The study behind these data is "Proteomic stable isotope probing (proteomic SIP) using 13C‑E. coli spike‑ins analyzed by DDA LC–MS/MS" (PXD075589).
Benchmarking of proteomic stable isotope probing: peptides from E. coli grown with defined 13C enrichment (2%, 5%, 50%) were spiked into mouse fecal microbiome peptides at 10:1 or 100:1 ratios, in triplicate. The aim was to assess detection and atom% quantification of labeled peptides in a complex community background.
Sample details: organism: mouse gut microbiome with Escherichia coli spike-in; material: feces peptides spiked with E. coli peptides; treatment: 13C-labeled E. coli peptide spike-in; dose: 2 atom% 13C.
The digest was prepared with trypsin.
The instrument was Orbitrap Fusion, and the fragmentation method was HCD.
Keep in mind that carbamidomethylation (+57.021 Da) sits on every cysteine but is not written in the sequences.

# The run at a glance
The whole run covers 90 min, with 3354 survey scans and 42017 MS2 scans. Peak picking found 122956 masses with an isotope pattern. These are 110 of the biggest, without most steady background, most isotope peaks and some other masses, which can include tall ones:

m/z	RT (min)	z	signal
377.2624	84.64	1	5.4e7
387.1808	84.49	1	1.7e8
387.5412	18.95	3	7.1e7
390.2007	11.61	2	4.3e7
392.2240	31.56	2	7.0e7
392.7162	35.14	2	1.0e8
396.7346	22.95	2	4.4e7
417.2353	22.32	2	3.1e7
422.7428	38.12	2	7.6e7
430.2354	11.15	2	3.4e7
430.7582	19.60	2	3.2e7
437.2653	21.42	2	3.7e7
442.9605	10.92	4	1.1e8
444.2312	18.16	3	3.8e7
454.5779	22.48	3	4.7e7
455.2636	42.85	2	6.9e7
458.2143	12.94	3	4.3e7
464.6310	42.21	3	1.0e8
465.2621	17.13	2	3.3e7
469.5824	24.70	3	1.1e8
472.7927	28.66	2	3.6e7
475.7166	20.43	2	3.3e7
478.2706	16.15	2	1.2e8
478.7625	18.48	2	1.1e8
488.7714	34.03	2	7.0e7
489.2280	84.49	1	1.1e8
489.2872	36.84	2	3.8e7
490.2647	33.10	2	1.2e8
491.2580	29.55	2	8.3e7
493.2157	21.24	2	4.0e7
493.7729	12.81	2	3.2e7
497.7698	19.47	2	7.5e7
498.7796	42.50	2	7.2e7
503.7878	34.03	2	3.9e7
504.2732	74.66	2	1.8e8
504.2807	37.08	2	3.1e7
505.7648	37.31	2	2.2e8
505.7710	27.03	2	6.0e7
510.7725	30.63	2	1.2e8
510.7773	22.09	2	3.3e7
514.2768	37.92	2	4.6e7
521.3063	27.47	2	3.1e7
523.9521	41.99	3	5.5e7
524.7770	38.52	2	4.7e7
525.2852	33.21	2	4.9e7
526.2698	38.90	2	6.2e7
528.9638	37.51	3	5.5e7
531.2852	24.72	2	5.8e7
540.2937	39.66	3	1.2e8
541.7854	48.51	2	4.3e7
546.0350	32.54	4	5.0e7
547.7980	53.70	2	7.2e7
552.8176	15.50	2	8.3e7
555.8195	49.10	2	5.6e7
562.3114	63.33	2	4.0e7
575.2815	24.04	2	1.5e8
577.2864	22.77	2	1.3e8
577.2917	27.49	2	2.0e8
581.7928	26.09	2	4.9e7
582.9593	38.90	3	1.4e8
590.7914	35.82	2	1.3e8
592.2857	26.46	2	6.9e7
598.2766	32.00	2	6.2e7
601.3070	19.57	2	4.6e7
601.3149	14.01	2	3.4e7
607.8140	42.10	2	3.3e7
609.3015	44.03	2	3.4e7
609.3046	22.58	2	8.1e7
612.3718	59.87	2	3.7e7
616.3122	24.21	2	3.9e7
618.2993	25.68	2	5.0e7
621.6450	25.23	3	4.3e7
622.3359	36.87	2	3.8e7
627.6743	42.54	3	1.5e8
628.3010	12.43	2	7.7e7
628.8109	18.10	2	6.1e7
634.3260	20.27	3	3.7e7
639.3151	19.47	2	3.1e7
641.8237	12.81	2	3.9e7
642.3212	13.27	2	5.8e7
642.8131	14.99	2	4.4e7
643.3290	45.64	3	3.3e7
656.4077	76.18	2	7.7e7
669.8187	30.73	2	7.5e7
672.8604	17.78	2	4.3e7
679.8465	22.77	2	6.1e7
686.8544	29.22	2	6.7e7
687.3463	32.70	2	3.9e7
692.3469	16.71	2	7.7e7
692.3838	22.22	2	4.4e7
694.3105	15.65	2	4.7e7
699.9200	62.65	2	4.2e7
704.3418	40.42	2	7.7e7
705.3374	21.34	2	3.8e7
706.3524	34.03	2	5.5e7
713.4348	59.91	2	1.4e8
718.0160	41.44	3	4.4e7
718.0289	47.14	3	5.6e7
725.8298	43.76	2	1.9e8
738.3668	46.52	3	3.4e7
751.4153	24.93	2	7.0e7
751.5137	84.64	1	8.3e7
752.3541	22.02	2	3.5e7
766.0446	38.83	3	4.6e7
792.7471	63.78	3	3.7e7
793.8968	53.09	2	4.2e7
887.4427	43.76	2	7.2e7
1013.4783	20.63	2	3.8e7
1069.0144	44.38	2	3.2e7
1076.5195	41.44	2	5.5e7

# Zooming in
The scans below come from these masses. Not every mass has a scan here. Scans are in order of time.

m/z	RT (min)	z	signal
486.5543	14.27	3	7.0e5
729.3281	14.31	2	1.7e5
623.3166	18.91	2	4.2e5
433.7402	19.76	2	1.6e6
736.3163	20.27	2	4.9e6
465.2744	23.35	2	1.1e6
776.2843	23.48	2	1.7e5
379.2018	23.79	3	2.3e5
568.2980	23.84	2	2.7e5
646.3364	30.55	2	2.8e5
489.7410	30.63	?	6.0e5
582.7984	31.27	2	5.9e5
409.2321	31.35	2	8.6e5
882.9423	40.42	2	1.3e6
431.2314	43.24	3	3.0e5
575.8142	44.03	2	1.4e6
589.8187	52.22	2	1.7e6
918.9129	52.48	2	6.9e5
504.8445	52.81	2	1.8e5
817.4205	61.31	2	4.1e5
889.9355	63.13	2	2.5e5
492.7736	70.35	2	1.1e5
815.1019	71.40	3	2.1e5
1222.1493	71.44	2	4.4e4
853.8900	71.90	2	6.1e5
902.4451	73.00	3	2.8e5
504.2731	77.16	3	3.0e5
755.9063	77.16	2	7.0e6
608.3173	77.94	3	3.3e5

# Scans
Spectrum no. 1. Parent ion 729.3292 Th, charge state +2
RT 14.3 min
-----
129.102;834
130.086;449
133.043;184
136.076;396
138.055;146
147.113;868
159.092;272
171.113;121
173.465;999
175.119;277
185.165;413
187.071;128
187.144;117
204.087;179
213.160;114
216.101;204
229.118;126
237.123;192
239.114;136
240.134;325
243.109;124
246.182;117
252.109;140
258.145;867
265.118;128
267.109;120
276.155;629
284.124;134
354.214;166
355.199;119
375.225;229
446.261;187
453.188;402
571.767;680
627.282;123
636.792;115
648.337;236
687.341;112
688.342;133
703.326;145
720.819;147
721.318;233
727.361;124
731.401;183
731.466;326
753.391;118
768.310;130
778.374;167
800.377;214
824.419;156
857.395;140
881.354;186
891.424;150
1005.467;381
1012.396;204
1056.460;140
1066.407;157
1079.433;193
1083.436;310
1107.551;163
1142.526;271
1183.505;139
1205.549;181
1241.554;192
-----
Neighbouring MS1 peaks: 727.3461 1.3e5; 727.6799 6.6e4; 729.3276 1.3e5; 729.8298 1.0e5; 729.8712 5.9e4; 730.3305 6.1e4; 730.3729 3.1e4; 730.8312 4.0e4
Candidate: WEHNQDAMAVEK - almost certain
Peak annotations: y1 147.113 | y2 276.155 | y3 375.225 | y4 446.261 | y6 648.337 | y8 891.424 | y9 1005.467 | y10 1142.526 | y10 2+ 571.767 | b3 453.188 | b7 881.354 | b8 1012.396 | b9 1083.436 | y1-H2O 129.102 | y1-NH3 130.086 | y2-H2O 258.145 | y11-H2O 2+ 627.282 | b9-NH3 1066.407 | precursor-NH3 2+ 720.819 | internal-AV 171.113 | internal-DA 187.071 | internal-VE 229.118 | internal-EH-CO 239.114 | internal-NQ 243.109 | internal-HN 252.109 | internal-EH 267.109 | immonium W 159.092 | precursor-NH3 2+ 13C 721.318

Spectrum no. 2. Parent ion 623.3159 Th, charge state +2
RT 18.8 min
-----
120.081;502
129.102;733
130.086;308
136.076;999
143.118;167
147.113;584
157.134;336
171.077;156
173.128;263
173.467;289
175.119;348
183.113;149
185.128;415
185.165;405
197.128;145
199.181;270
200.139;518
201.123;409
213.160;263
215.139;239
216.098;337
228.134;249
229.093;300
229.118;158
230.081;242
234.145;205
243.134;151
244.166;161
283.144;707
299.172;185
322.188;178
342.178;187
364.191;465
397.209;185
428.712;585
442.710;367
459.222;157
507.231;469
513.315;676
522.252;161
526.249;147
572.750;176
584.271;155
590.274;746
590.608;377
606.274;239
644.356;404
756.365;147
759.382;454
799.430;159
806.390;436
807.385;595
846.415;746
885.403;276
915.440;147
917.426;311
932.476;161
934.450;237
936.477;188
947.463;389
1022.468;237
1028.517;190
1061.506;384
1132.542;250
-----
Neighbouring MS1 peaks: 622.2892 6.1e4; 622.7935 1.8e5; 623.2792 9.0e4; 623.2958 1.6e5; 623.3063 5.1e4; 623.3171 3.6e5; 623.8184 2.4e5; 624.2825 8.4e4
Candidate: IANTSDMPVAAR - almost certain
Peak annotations: y1 175.119 | y5 513.315 | y6 644.356 | y7 759.382 | y8 846.415 | y9 947.463 | y10 1061.506 | y11 1132.542 | b2 185.128 | b3 299.172 | y10-H2O 2+ 522.252 | b6-H2O 584.271 | a2 157.134

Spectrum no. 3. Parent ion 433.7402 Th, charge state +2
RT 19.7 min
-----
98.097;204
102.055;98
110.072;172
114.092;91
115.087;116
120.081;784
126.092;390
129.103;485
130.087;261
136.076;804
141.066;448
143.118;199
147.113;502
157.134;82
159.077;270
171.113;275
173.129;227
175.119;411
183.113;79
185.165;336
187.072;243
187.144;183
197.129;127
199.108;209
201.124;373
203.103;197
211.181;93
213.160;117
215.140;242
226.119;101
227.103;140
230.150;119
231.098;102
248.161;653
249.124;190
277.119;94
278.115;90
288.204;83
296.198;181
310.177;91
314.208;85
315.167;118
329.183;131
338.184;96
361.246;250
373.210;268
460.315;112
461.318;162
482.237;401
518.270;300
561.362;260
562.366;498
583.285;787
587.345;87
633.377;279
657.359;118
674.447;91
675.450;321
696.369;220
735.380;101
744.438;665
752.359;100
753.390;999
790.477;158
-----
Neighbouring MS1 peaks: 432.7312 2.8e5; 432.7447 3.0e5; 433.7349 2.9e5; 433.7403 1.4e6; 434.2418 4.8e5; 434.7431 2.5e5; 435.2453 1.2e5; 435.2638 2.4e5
Candidate: IGLTGSYR - almost certain
Peak annotations: y1 175.119 | y2 338.184 | y4 482.237 | y5 583.285 | y6 696.369 | y7 753.390 | b2 171.113 | y7-H2O 735.380 | a2 143.118 | internal-GLTG 329.183 | immonium Y 136.076

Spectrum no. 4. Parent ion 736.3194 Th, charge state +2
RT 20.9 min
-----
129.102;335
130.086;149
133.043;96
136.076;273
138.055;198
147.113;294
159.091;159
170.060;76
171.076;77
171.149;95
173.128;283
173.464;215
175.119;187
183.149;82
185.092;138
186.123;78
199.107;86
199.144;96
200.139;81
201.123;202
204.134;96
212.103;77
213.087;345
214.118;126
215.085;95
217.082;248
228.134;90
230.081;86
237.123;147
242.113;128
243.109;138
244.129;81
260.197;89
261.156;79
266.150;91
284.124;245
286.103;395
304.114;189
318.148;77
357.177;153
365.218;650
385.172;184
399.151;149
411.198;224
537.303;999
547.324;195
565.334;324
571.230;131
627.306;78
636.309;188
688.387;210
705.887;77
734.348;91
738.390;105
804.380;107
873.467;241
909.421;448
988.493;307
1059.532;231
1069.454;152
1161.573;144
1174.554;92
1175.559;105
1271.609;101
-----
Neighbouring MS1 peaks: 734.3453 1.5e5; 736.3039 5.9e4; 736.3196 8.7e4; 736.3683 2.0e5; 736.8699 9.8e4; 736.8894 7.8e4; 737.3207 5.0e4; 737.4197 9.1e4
Candidate: TDSVCPLQCPAHS - almost certain
Peak annotations: y2 243.109 | y4 411.198 | y5 571.230 | y8 909.421 | y9 1069.454 | b2 217.082 | b3 304.114 | b3-H2O 286.103 | b4-H2O 385.172 | immonium C(cam) 133.043

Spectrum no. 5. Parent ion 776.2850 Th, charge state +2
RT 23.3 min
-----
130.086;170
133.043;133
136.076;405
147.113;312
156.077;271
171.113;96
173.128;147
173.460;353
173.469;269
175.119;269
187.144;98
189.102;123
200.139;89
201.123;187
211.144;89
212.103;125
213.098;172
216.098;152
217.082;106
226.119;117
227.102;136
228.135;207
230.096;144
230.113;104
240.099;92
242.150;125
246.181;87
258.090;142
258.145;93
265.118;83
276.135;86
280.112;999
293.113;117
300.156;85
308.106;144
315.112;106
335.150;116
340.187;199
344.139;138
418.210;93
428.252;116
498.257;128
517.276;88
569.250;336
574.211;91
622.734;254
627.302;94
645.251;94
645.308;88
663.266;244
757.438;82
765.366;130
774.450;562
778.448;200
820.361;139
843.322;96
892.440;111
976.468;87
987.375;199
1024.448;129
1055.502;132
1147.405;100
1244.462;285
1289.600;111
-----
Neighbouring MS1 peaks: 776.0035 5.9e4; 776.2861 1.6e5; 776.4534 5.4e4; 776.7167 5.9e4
Candidate: CFPCGSGGCPQMGH - almost certain
Peak annotations: y1 156.077 | y2 213.098 | y3 344.139 | y5 569.250 | y8 843.322 | y10 987.375 | y11 1147.405 | y11 2+ 574.211 | y12 1244.462 | y12 2+ 622.734 | b2 308.106 | a1 133.043 | a2 280.112 | internal-PCG 315.112

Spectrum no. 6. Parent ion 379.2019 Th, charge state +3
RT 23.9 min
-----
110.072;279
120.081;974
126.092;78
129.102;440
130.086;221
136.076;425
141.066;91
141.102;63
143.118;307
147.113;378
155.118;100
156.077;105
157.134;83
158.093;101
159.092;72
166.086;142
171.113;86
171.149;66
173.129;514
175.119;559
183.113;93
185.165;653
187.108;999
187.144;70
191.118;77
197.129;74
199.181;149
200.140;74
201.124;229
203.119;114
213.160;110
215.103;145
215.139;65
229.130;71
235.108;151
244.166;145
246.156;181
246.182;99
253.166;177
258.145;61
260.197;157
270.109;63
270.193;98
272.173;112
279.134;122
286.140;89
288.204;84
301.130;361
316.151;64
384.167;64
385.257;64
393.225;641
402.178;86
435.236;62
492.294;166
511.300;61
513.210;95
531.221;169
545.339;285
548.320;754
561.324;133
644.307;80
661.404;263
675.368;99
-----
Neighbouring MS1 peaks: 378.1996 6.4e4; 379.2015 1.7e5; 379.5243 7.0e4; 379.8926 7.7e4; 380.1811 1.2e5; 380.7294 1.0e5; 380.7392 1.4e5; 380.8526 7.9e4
Candidate: YHTEIVFAR - almost certain
Peak annotations: y1 175.119 | y2 246.156 | y3 393.225 | y4 492.294 | b2 301.130 | b3 402.178 | b4 531.221 | b5 644.307 | y1-NH3 158.093 | y2-NH3 229.130 | b3-H2O 384.167 | b4-H2O 513.210 | immonium H 110.072 | immonium F 120.081 | immonium Y 136.076

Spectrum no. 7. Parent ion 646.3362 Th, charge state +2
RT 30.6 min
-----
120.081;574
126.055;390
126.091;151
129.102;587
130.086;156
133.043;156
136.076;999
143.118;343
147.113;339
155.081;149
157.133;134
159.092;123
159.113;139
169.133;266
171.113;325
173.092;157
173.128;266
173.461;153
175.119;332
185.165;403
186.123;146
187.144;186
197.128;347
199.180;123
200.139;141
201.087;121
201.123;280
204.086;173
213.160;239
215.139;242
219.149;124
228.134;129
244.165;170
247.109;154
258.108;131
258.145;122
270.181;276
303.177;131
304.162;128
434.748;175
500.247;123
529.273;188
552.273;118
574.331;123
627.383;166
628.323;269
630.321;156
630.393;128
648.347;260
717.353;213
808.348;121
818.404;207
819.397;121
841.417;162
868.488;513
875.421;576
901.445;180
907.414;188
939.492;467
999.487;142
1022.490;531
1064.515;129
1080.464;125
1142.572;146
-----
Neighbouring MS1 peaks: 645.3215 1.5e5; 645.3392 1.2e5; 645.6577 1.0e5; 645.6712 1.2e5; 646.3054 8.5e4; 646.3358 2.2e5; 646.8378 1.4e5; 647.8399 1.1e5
Candidate: GLVFGTSTPEQR - almost certain
Peak annotations: y1 175.119 | y2 303.177 | y4 529.273 | y5 630.321 | y6 717.353 | y7 818.404 | y8 875.421 | y9 1022.490 | b2 171.113 | b3 270.181 | y10-H2O 2+ 552.273 | a2 143.118 | immonium F 120.081

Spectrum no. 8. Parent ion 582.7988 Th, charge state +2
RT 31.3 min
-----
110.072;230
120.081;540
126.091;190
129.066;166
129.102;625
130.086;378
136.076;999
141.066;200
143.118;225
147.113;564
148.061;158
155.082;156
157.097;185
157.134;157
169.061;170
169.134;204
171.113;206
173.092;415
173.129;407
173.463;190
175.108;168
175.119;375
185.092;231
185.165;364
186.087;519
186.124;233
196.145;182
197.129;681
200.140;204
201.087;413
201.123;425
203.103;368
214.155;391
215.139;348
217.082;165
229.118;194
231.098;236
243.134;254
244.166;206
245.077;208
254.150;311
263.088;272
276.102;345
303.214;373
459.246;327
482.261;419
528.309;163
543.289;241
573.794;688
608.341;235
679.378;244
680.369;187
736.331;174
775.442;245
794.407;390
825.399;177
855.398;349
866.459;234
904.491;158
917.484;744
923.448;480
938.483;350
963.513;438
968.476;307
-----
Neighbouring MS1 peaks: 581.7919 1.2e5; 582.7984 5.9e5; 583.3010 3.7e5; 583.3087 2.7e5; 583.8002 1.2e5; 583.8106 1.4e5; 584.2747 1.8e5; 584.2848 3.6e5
Candidate: QIEDAYNALK - almost certain
Peak annotations: y1 147.113 | y5 608.341 | y6 679.378 | y7 794.407 | y8 923.448 | y1-H2O 129.102 | y1-NH3 130.086 | a2 214.155 | precursor-H2O 2+ 573.794 | immonium Y 136.076

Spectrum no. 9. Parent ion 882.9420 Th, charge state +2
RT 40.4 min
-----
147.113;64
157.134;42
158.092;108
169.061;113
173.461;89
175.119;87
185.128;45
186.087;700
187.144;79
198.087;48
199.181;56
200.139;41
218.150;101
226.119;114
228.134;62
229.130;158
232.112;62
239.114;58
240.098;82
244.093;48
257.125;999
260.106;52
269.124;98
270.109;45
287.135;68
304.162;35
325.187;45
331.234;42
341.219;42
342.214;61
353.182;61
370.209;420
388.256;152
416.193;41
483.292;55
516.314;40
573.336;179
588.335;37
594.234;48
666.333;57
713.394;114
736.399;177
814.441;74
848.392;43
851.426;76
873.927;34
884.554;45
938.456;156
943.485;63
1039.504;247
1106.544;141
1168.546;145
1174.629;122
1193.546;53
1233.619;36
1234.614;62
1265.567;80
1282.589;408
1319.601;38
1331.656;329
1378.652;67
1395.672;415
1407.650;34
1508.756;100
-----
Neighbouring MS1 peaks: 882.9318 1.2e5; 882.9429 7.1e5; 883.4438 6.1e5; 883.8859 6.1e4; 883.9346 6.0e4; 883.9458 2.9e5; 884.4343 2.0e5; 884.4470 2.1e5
Candidate: NAAIINETSDYGQGLAK - almost certain
Peak annotations: y1 147.113 | y2 218.150 | y3 331.234 | y4 388.256 | y5 516.314 | y6 573.336 | y7 736.399 | y8 851.426 | y9 938.456 | y10 1039.504 | y11 1168.546 | y12 1282.589 | y13 1395.672 | y14 1508.756 | b2 186.087 | b3 257.125 | b4 370.209 | b5 483.292 | y2-H2O 200.139 | y12-NH3 1265.567 | y13-NH3 1378.652 | b2-NH3 169.061 | b3-H2O 239.114 | b3-NH3 240.098 | b4-NH3 353.182 | a2 158.092 | a3 229.130 | a4 342.214 | internal-AI-CO 157.134 | internal-AI 185.128 | internal-IN 228.134 | internal-NE 244.093 | internal-IIN 341.219
Probably co-isolated: QGTFPQYETPQAIER, charge 2, m/z 882.93; its peaks: y1 175.119 | b3 287.135 | y2 304.162 | y6 713.394 | y7 814.441 | y8 943.485 | y9 1106.544 | y11 1331.656

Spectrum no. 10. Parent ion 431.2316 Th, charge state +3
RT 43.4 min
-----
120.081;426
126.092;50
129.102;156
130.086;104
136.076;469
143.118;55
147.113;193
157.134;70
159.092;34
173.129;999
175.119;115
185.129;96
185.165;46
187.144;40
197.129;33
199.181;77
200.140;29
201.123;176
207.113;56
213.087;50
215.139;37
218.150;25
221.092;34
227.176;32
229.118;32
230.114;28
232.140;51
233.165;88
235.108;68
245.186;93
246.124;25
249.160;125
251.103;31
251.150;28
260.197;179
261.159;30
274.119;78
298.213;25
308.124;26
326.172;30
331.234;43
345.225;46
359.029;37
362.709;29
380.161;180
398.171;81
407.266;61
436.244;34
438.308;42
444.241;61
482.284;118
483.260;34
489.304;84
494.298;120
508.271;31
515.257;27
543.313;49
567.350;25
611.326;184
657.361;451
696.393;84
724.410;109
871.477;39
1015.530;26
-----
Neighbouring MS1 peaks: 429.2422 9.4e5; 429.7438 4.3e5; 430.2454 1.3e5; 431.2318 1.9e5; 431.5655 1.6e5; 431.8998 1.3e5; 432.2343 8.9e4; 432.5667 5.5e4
Candidate: IYGSFIEHLGR - almost certain
Peak annotations: y1 175.119 | y2 232.140 | y3 345.225 | y4 482.284 | y5 611.326 | y6 724.410 | y6 2+ 362.709 | y7 871.477 | y7 2+ 436.244 | y9 1015.530 | y9 2+ 508.271 | a2 249.160 | internal-YGS 308.124 | immonium F 120.081 | immonium Y 136.076

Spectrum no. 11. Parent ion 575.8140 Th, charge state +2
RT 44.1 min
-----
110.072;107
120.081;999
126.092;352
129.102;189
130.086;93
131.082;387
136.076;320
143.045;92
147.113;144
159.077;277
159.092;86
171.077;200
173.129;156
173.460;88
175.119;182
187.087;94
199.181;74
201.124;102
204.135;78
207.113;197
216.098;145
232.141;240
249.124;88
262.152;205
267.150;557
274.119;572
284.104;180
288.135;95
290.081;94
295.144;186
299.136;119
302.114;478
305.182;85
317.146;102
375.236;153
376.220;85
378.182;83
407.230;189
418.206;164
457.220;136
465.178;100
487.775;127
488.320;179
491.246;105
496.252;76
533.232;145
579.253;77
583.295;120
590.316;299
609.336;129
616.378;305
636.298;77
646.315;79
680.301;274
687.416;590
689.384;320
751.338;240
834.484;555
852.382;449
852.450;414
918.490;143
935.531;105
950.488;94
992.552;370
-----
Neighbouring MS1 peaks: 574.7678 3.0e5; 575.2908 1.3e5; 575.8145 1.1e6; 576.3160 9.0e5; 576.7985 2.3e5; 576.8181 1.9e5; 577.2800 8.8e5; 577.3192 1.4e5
Candidate: SAGTFAQLISR - almost certain
Peak annotations: y1 175.119 | y2 262.152 | y3 375.236 | y4 488.320 | y5 616.378 | y6 687.416 | y7 834.484 | y8 935.531 | y9 992.552 | b2 159.077 | b3 216.098 | b4 317.146 | y9-H2O 2+ 487.775 | b4-H2O 299.136 | a2 131.082 | immonium F 120.081

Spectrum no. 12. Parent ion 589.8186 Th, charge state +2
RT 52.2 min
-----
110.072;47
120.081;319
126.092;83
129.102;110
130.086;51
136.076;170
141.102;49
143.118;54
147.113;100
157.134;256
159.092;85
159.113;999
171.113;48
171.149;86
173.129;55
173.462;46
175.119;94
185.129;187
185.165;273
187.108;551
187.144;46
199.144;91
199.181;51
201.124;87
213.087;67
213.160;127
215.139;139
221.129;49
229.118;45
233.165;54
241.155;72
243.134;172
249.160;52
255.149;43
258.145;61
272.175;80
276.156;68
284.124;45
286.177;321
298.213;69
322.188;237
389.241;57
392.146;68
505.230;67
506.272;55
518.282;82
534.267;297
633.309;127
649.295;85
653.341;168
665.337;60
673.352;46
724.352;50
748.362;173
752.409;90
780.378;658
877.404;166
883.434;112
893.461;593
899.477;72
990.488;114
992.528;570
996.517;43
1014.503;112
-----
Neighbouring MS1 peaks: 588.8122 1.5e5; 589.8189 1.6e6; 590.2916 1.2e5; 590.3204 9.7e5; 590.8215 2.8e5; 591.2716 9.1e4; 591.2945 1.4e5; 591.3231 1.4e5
Candidate: SVVLFDEIEK - almost certain
Peak annotations: y1 147.113 | y2 276.156 | y3 389.241 | y4 518.282 | y5 633.309 | y6 780.378 | y7 893.461 | y8 992.528 | b2 187.108 | b3 286.177 | y1-H2O 129.102 | y1-NH3 130.086 | y2-H2O 258.145 | a2 159.113 | internal-VV-CO 171.149 | internal-VL-CO 185.165 | internal-VV 199.144 | internal-VL 213.160 | internal-EI-CO 215.139 | internal-EI 243.134 | internal-FDE 392.146 | internal-LFDE 505.230 | immonium F 120.081

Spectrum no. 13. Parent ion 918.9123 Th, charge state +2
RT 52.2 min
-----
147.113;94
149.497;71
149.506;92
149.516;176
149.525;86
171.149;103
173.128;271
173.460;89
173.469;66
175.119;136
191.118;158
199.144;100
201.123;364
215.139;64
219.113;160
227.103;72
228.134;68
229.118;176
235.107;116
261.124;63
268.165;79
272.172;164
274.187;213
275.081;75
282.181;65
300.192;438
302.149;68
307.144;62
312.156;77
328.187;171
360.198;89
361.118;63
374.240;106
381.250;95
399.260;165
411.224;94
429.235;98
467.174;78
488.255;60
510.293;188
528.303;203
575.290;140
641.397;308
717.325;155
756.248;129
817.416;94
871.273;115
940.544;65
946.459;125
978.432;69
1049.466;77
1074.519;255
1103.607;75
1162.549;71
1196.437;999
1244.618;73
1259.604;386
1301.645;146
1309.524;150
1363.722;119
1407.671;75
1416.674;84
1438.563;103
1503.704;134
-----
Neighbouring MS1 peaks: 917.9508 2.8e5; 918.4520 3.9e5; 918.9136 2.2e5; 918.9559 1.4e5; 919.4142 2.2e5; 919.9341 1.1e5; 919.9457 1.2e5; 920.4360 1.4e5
Candidate: SIVVEIPEVDCECCK - almost certain
Peak annotations: y1 147.113 | y2 307.144 | y3 467.174 | y5 756.248 | y6 871.273 | y9 1196.437 | y10 1309.524 | y11 1438.563 | b2 201.123 | b3 300.192 | b4 399.260 | b5 528.303 | b3-H2O 282.181 | b4-H2O 381.250 | b5-H2O 510.293 | a2 173.128 | internal-VV-CO 171.149 | internal-VV 199.144 | internal-PE 227.103 | internal-VE 229.118 | internal-VVE 328.187

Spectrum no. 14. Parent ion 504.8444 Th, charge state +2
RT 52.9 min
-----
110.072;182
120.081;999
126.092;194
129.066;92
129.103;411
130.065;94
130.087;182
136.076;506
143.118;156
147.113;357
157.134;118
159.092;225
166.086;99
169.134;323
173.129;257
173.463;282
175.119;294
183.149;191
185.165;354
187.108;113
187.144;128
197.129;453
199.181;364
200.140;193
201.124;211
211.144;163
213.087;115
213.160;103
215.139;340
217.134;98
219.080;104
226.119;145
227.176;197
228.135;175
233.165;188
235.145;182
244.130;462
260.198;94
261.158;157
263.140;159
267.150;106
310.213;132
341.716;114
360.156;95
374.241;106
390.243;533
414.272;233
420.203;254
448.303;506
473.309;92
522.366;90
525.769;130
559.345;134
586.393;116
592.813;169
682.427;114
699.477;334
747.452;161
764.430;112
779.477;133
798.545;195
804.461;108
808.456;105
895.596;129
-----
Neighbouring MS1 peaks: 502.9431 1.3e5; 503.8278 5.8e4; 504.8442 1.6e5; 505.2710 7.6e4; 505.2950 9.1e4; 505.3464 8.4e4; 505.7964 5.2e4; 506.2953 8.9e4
Candidate: IPVLLVINK - almost certain
Peak annotations: y1 147.113 | y2 261.158 | y3 374.241 | y4 473.309 | y5 586.393 | y6 699.477 | y7 798.545 | y8 895.596 | y8 2+ 448.303 | b2 211.144 | b3 310.213 | y1-H2O 129.103 | y1-NH3 130.087 | y2-NH3 244.130 | a2 183.149 | internal-PVLLV 522.366

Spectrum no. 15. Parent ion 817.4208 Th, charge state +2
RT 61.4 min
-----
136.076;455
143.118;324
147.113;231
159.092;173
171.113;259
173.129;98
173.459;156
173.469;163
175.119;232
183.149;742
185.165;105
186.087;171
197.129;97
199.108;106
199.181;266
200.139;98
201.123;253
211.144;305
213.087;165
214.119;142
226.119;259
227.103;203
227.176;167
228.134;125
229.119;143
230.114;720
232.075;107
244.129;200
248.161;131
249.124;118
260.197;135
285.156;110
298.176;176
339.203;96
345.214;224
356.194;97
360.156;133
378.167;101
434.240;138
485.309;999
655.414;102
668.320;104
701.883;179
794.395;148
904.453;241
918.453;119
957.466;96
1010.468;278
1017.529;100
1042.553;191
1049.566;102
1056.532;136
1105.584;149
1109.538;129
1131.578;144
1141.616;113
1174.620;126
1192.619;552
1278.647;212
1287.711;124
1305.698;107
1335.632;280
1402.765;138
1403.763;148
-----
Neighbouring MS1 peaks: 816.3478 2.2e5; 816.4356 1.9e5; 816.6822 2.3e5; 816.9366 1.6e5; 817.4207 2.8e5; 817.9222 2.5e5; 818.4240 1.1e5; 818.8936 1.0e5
Candidate: AVGQFNINNLEWTK - almost certain
Peak annotations: y1 147.113 | y2 248.161 | y3 434.240 | y7 904.453 | y8 1017.529 | y9 1131.578 | y10 1278.647 | b2 171.113 | b3 228.134 | b4 356.194 | a2 143.118 | a3 200.139 | immonium W 159.092

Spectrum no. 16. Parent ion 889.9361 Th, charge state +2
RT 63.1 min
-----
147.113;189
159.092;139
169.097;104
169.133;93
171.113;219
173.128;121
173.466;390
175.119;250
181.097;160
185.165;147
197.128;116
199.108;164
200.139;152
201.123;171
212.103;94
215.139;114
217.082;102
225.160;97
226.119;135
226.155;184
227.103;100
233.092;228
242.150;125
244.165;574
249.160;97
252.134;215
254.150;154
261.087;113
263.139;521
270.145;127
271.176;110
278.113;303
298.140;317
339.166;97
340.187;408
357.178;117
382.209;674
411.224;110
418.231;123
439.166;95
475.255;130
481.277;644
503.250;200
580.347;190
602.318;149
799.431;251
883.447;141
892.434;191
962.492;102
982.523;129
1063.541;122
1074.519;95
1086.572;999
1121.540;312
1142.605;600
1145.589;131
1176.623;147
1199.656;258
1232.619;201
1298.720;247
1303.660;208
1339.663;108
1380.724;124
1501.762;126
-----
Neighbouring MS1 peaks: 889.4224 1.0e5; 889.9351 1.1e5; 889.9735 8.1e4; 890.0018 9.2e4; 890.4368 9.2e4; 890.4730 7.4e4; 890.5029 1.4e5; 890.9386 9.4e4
Candidate: YNPTASYVTYFEVPK - almost certain
Peak annotations: y1 147.113 | y2 244.165 | y7 883.447 | y8 982.523 | y9 1145.589 | y10 1232.619 | y11 1303.660 | y13 1501.762 | b2 278.113 | y2-H2O 226.155 | y5-NH3 602.318 | b2-NH3 261.087

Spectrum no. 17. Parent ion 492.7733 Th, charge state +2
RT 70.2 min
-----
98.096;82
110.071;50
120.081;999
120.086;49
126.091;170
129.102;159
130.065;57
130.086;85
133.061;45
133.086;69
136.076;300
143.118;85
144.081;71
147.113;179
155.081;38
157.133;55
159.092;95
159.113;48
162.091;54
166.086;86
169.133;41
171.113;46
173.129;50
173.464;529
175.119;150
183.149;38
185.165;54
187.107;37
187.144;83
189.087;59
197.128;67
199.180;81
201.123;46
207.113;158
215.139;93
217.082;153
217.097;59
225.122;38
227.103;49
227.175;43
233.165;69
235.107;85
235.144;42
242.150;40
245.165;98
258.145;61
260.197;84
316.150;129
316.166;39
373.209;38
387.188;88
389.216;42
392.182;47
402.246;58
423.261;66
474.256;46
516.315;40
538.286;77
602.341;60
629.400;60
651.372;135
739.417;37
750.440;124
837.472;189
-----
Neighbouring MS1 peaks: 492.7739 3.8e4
Candidate: FSVLDYLK - almost certain
Peak annotations: y1 147.113 | y2 260.197 | y3 423.261 | y4 538.286 | y5 651.372 | y6 750.440 | y7 837.472 | b2 235.107 | y1-H2O 129.102 | y1-NH3 130.086 | b2-H2O 217.097 | b3-H2O 316.166 | a2 207.113 | internal-SV-CO 159.113 | internal-SV 187.107 | internal-LDY 392.182 | immonium F 120.081 | immonium Y 136.076

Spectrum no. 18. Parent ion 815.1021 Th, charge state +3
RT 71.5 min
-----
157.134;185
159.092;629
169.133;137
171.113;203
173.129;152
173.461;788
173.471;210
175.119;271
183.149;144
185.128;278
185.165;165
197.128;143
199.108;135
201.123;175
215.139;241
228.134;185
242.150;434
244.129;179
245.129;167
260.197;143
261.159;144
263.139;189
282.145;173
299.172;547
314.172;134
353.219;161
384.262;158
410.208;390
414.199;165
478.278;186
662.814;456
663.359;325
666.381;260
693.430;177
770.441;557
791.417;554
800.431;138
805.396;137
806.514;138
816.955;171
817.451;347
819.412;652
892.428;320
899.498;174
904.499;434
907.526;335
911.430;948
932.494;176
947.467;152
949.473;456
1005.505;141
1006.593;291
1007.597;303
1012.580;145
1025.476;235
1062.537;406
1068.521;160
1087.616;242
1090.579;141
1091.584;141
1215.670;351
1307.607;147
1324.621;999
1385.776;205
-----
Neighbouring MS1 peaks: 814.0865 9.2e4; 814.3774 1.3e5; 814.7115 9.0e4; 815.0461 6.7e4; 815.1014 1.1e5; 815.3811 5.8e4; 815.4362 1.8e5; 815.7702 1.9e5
Candidate: IAEPVGVIGAVIPTTNPTSTACFK - highly likely
Peak annotations: y8 911.430 | y9 1025.476 | y12 1324.621 | y12 2+ 662.814 | b2 185.128 | b3 314.172 | b7 666.381 | b10 907.526 | b11 1006.593 | a2 157.134 | internal-GAV 228.134 | internal-PVGV 353.219 | internal-PTTN 414.199 | b11 13C 1007.597
Probably co-isolated: IQGIGAGFIPANLDLK, charge 2, m/z 813.96; its peaks: b2 242.150 | y2 260.197 | b3 299.172 | y7 770.441 | y10 1087.616 | y12 1215.670 | y14 1385.776

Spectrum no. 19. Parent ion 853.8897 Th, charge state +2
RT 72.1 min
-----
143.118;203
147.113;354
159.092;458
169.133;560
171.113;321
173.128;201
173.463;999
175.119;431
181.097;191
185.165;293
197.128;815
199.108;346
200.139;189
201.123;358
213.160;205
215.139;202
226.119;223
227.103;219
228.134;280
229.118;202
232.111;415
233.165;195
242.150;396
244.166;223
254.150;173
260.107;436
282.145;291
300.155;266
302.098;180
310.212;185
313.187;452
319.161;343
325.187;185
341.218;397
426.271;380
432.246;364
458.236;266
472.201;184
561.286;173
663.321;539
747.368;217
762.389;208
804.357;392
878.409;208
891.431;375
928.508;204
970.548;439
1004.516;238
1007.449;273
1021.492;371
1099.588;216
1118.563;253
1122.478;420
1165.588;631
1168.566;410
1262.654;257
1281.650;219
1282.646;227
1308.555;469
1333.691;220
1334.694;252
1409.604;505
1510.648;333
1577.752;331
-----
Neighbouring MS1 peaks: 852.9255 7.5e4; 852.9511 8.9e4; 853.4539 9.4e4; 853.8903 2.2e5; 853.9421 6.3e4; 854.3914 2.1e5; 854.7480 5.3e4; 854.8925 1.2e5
Candidate: VPTTWDEMWELGDK - almost certain
Peak annotations: y1 147.113 | y3 319.161 | y4 432.246 | y5 561.286 | y6 747.368 | y7 878.409 | y8 1007.449 | y9 1122.478 | y10 1308.555 | y11 1409.604 | y12 1510.648 | y13 2+ 804.357 | b2 197.128 | a2 169.133 | internal-PTT-H2O 282.145 | internal-PTT 300.155 | immonium W 159.092

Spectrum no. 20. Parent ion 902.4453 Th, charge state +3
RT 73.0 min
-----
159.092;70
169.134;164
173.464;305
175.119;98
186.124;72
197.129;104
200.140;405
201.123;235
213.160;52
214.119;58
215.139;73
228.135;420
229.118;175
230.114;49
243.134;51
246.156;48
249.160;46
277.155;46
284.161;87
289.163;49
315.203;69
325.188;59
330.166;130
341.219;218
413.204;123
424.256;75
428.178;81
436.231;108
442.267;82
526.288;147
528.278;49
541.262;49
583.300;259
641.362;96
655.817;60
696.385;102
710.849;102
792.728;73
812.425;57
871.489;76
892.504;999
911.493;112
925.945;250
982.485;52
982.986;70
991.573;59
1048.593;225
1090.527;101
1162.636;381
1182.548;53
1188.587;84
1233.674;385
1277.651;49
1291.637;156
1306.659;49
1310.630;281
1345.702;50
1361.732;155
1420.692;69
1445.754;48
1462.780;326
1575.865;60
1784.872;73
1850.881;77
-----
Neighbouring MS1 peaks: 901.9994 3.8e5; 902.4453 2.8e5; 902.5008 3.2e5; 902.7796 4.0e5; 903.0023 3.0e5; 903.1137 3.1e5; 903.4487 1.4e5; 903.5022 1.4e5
Candidate: DLTPVSEIPSDQLPLNQHWSWDK - highly likely
Peak annotations: y10 1310.630 | y10 2+ 655.817 | y15 1850.881 | y15 2+ 925.945 | y16 2+ 982.485 | y18 2+ 1090.527 | y20 2+ 1188.587 | y20 3+ 792.728 | b2 229.118 | b3 330.166 | b5 526.288 | a2 201.123 | immonium W 159.092 | y16 2+ 13C 982.986

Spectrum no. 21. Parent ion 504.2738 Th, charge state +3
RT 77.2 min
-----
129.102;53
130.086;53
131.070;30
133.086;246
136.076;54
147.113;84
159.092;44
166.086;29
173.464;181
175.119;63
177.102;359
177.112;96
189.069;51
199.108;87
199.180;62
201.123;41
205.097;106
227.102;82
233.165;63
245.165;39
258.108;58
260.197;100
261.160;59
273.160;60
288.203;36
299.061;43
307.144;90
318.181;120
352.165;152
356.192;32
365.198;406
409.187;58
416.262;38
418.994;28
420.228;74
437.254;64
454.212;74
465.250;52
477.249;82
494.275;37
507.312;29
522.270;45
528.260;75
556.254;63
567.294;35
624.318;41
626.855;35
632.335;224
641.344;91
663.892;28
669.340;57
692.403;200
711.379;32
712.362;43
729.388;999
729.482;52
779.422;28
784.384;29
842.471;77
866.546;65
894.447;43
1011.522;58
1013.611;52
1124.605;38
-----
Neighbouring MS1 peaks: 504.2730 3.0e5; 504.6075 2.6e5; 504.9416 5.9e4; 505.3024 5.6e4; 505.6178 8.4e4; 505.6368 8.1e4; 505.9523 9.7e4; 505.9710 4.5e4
Candidate: GFFGFLLPESQIR - almost certain
Peak annotations: y1 175.119 | y2 288.203 | y3 416.262 | y5 632.335 | y6 729.388 | y6 2+ 365.198 | y7 842.471 | b2 205.097 | b3 352.165 | b4 409.187 | b5 556.254 | b6 669.340 | y6-H2O 711.379 | y6-NH3 712.362 | y6-H2O 2+ 356.192 | a2 177.102 | a5 528.260 | a6 641.344 | internal-PE-CO 199.108 | internal-PE 227.102 | internal-FL-CO 233.165 | internal-FL 261.160 | internal-GFL 318.181 | internal-FGFL 465.250

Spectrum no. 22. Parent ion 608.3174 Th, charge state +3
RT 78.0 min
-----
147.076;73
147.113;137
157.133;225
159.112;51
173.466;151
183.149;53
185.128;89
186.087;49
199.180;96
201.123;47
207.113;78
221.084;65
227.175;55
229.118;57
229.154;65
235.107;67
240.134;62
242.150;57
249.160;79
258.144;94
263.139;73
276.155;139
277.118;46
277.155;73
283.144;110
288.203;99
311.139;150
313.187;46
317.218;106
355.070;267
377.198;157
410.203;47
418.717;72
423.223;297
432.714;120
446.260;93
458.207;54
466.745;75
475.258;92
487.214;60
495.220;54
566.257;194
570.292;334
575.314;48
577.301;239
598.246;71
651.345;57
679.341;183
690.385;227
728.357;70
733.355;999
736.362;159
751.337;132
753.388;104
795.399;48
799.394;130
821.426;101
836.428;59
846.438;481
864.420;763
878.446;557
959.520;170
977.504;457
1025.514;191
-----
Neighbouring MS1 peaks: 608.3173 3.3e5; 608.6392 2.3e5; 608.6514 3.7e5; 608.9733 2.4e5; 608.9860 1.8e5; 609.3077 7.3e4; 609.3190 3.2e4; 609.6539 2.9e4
Candidate: no peptide assigned

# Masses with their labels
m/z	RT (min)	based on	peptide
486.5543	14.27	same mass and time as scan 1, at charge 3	WEHNQDAMAVEK
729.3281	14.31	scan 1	WEHNQDAMAVEK
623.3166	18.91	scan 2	IANTSDMPVAAR
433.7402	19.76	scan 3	IGLTGSYR
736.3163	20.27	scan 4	TDSVCPLQCPAHS
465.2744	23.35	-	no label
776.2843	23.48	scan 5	CFPCGSGGCPQMGH
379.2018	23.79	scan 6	YHTEIVFAR
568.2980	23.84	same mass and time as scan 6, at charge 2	YHTEIVFAR
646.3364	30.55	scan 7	GLVFGTSTPEQR
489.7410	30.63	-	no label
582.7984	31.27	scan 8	QIEDAYNALK
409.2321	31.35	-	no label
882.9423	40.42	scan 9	NAAIINETSDYGQGLAK
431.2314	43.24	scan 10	IYGSFIEHLGR
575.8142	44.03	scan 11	SAGTFAQLISR
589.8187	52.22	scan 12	SVVLFDEIEK
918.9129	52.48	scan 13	SIVVEIPEVDCECCK
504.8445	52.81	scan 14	IPVLLVINK
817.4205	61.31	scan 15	AVGQFNINNLEWTK
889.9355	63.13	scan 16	YNPTASYVTYFEVPK
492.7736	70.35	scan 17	FSVLDYLK
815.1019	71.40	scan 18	IAEPVGVIGAVIPTTNPTSTACFK
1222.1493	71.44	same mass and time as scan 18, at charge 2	IAEPVGVIGAVIPTTNPTSTACFK
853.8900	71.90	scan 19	VPTTWDEMWELGDK
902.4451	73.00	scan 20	DLTPVSEIPSDQLPLNQHWSWDK
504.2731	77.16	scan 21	GFFGFLLPESQIR
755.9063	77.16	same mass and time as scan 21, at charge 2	GFFGFLLPESQIR
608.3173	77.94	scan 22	no label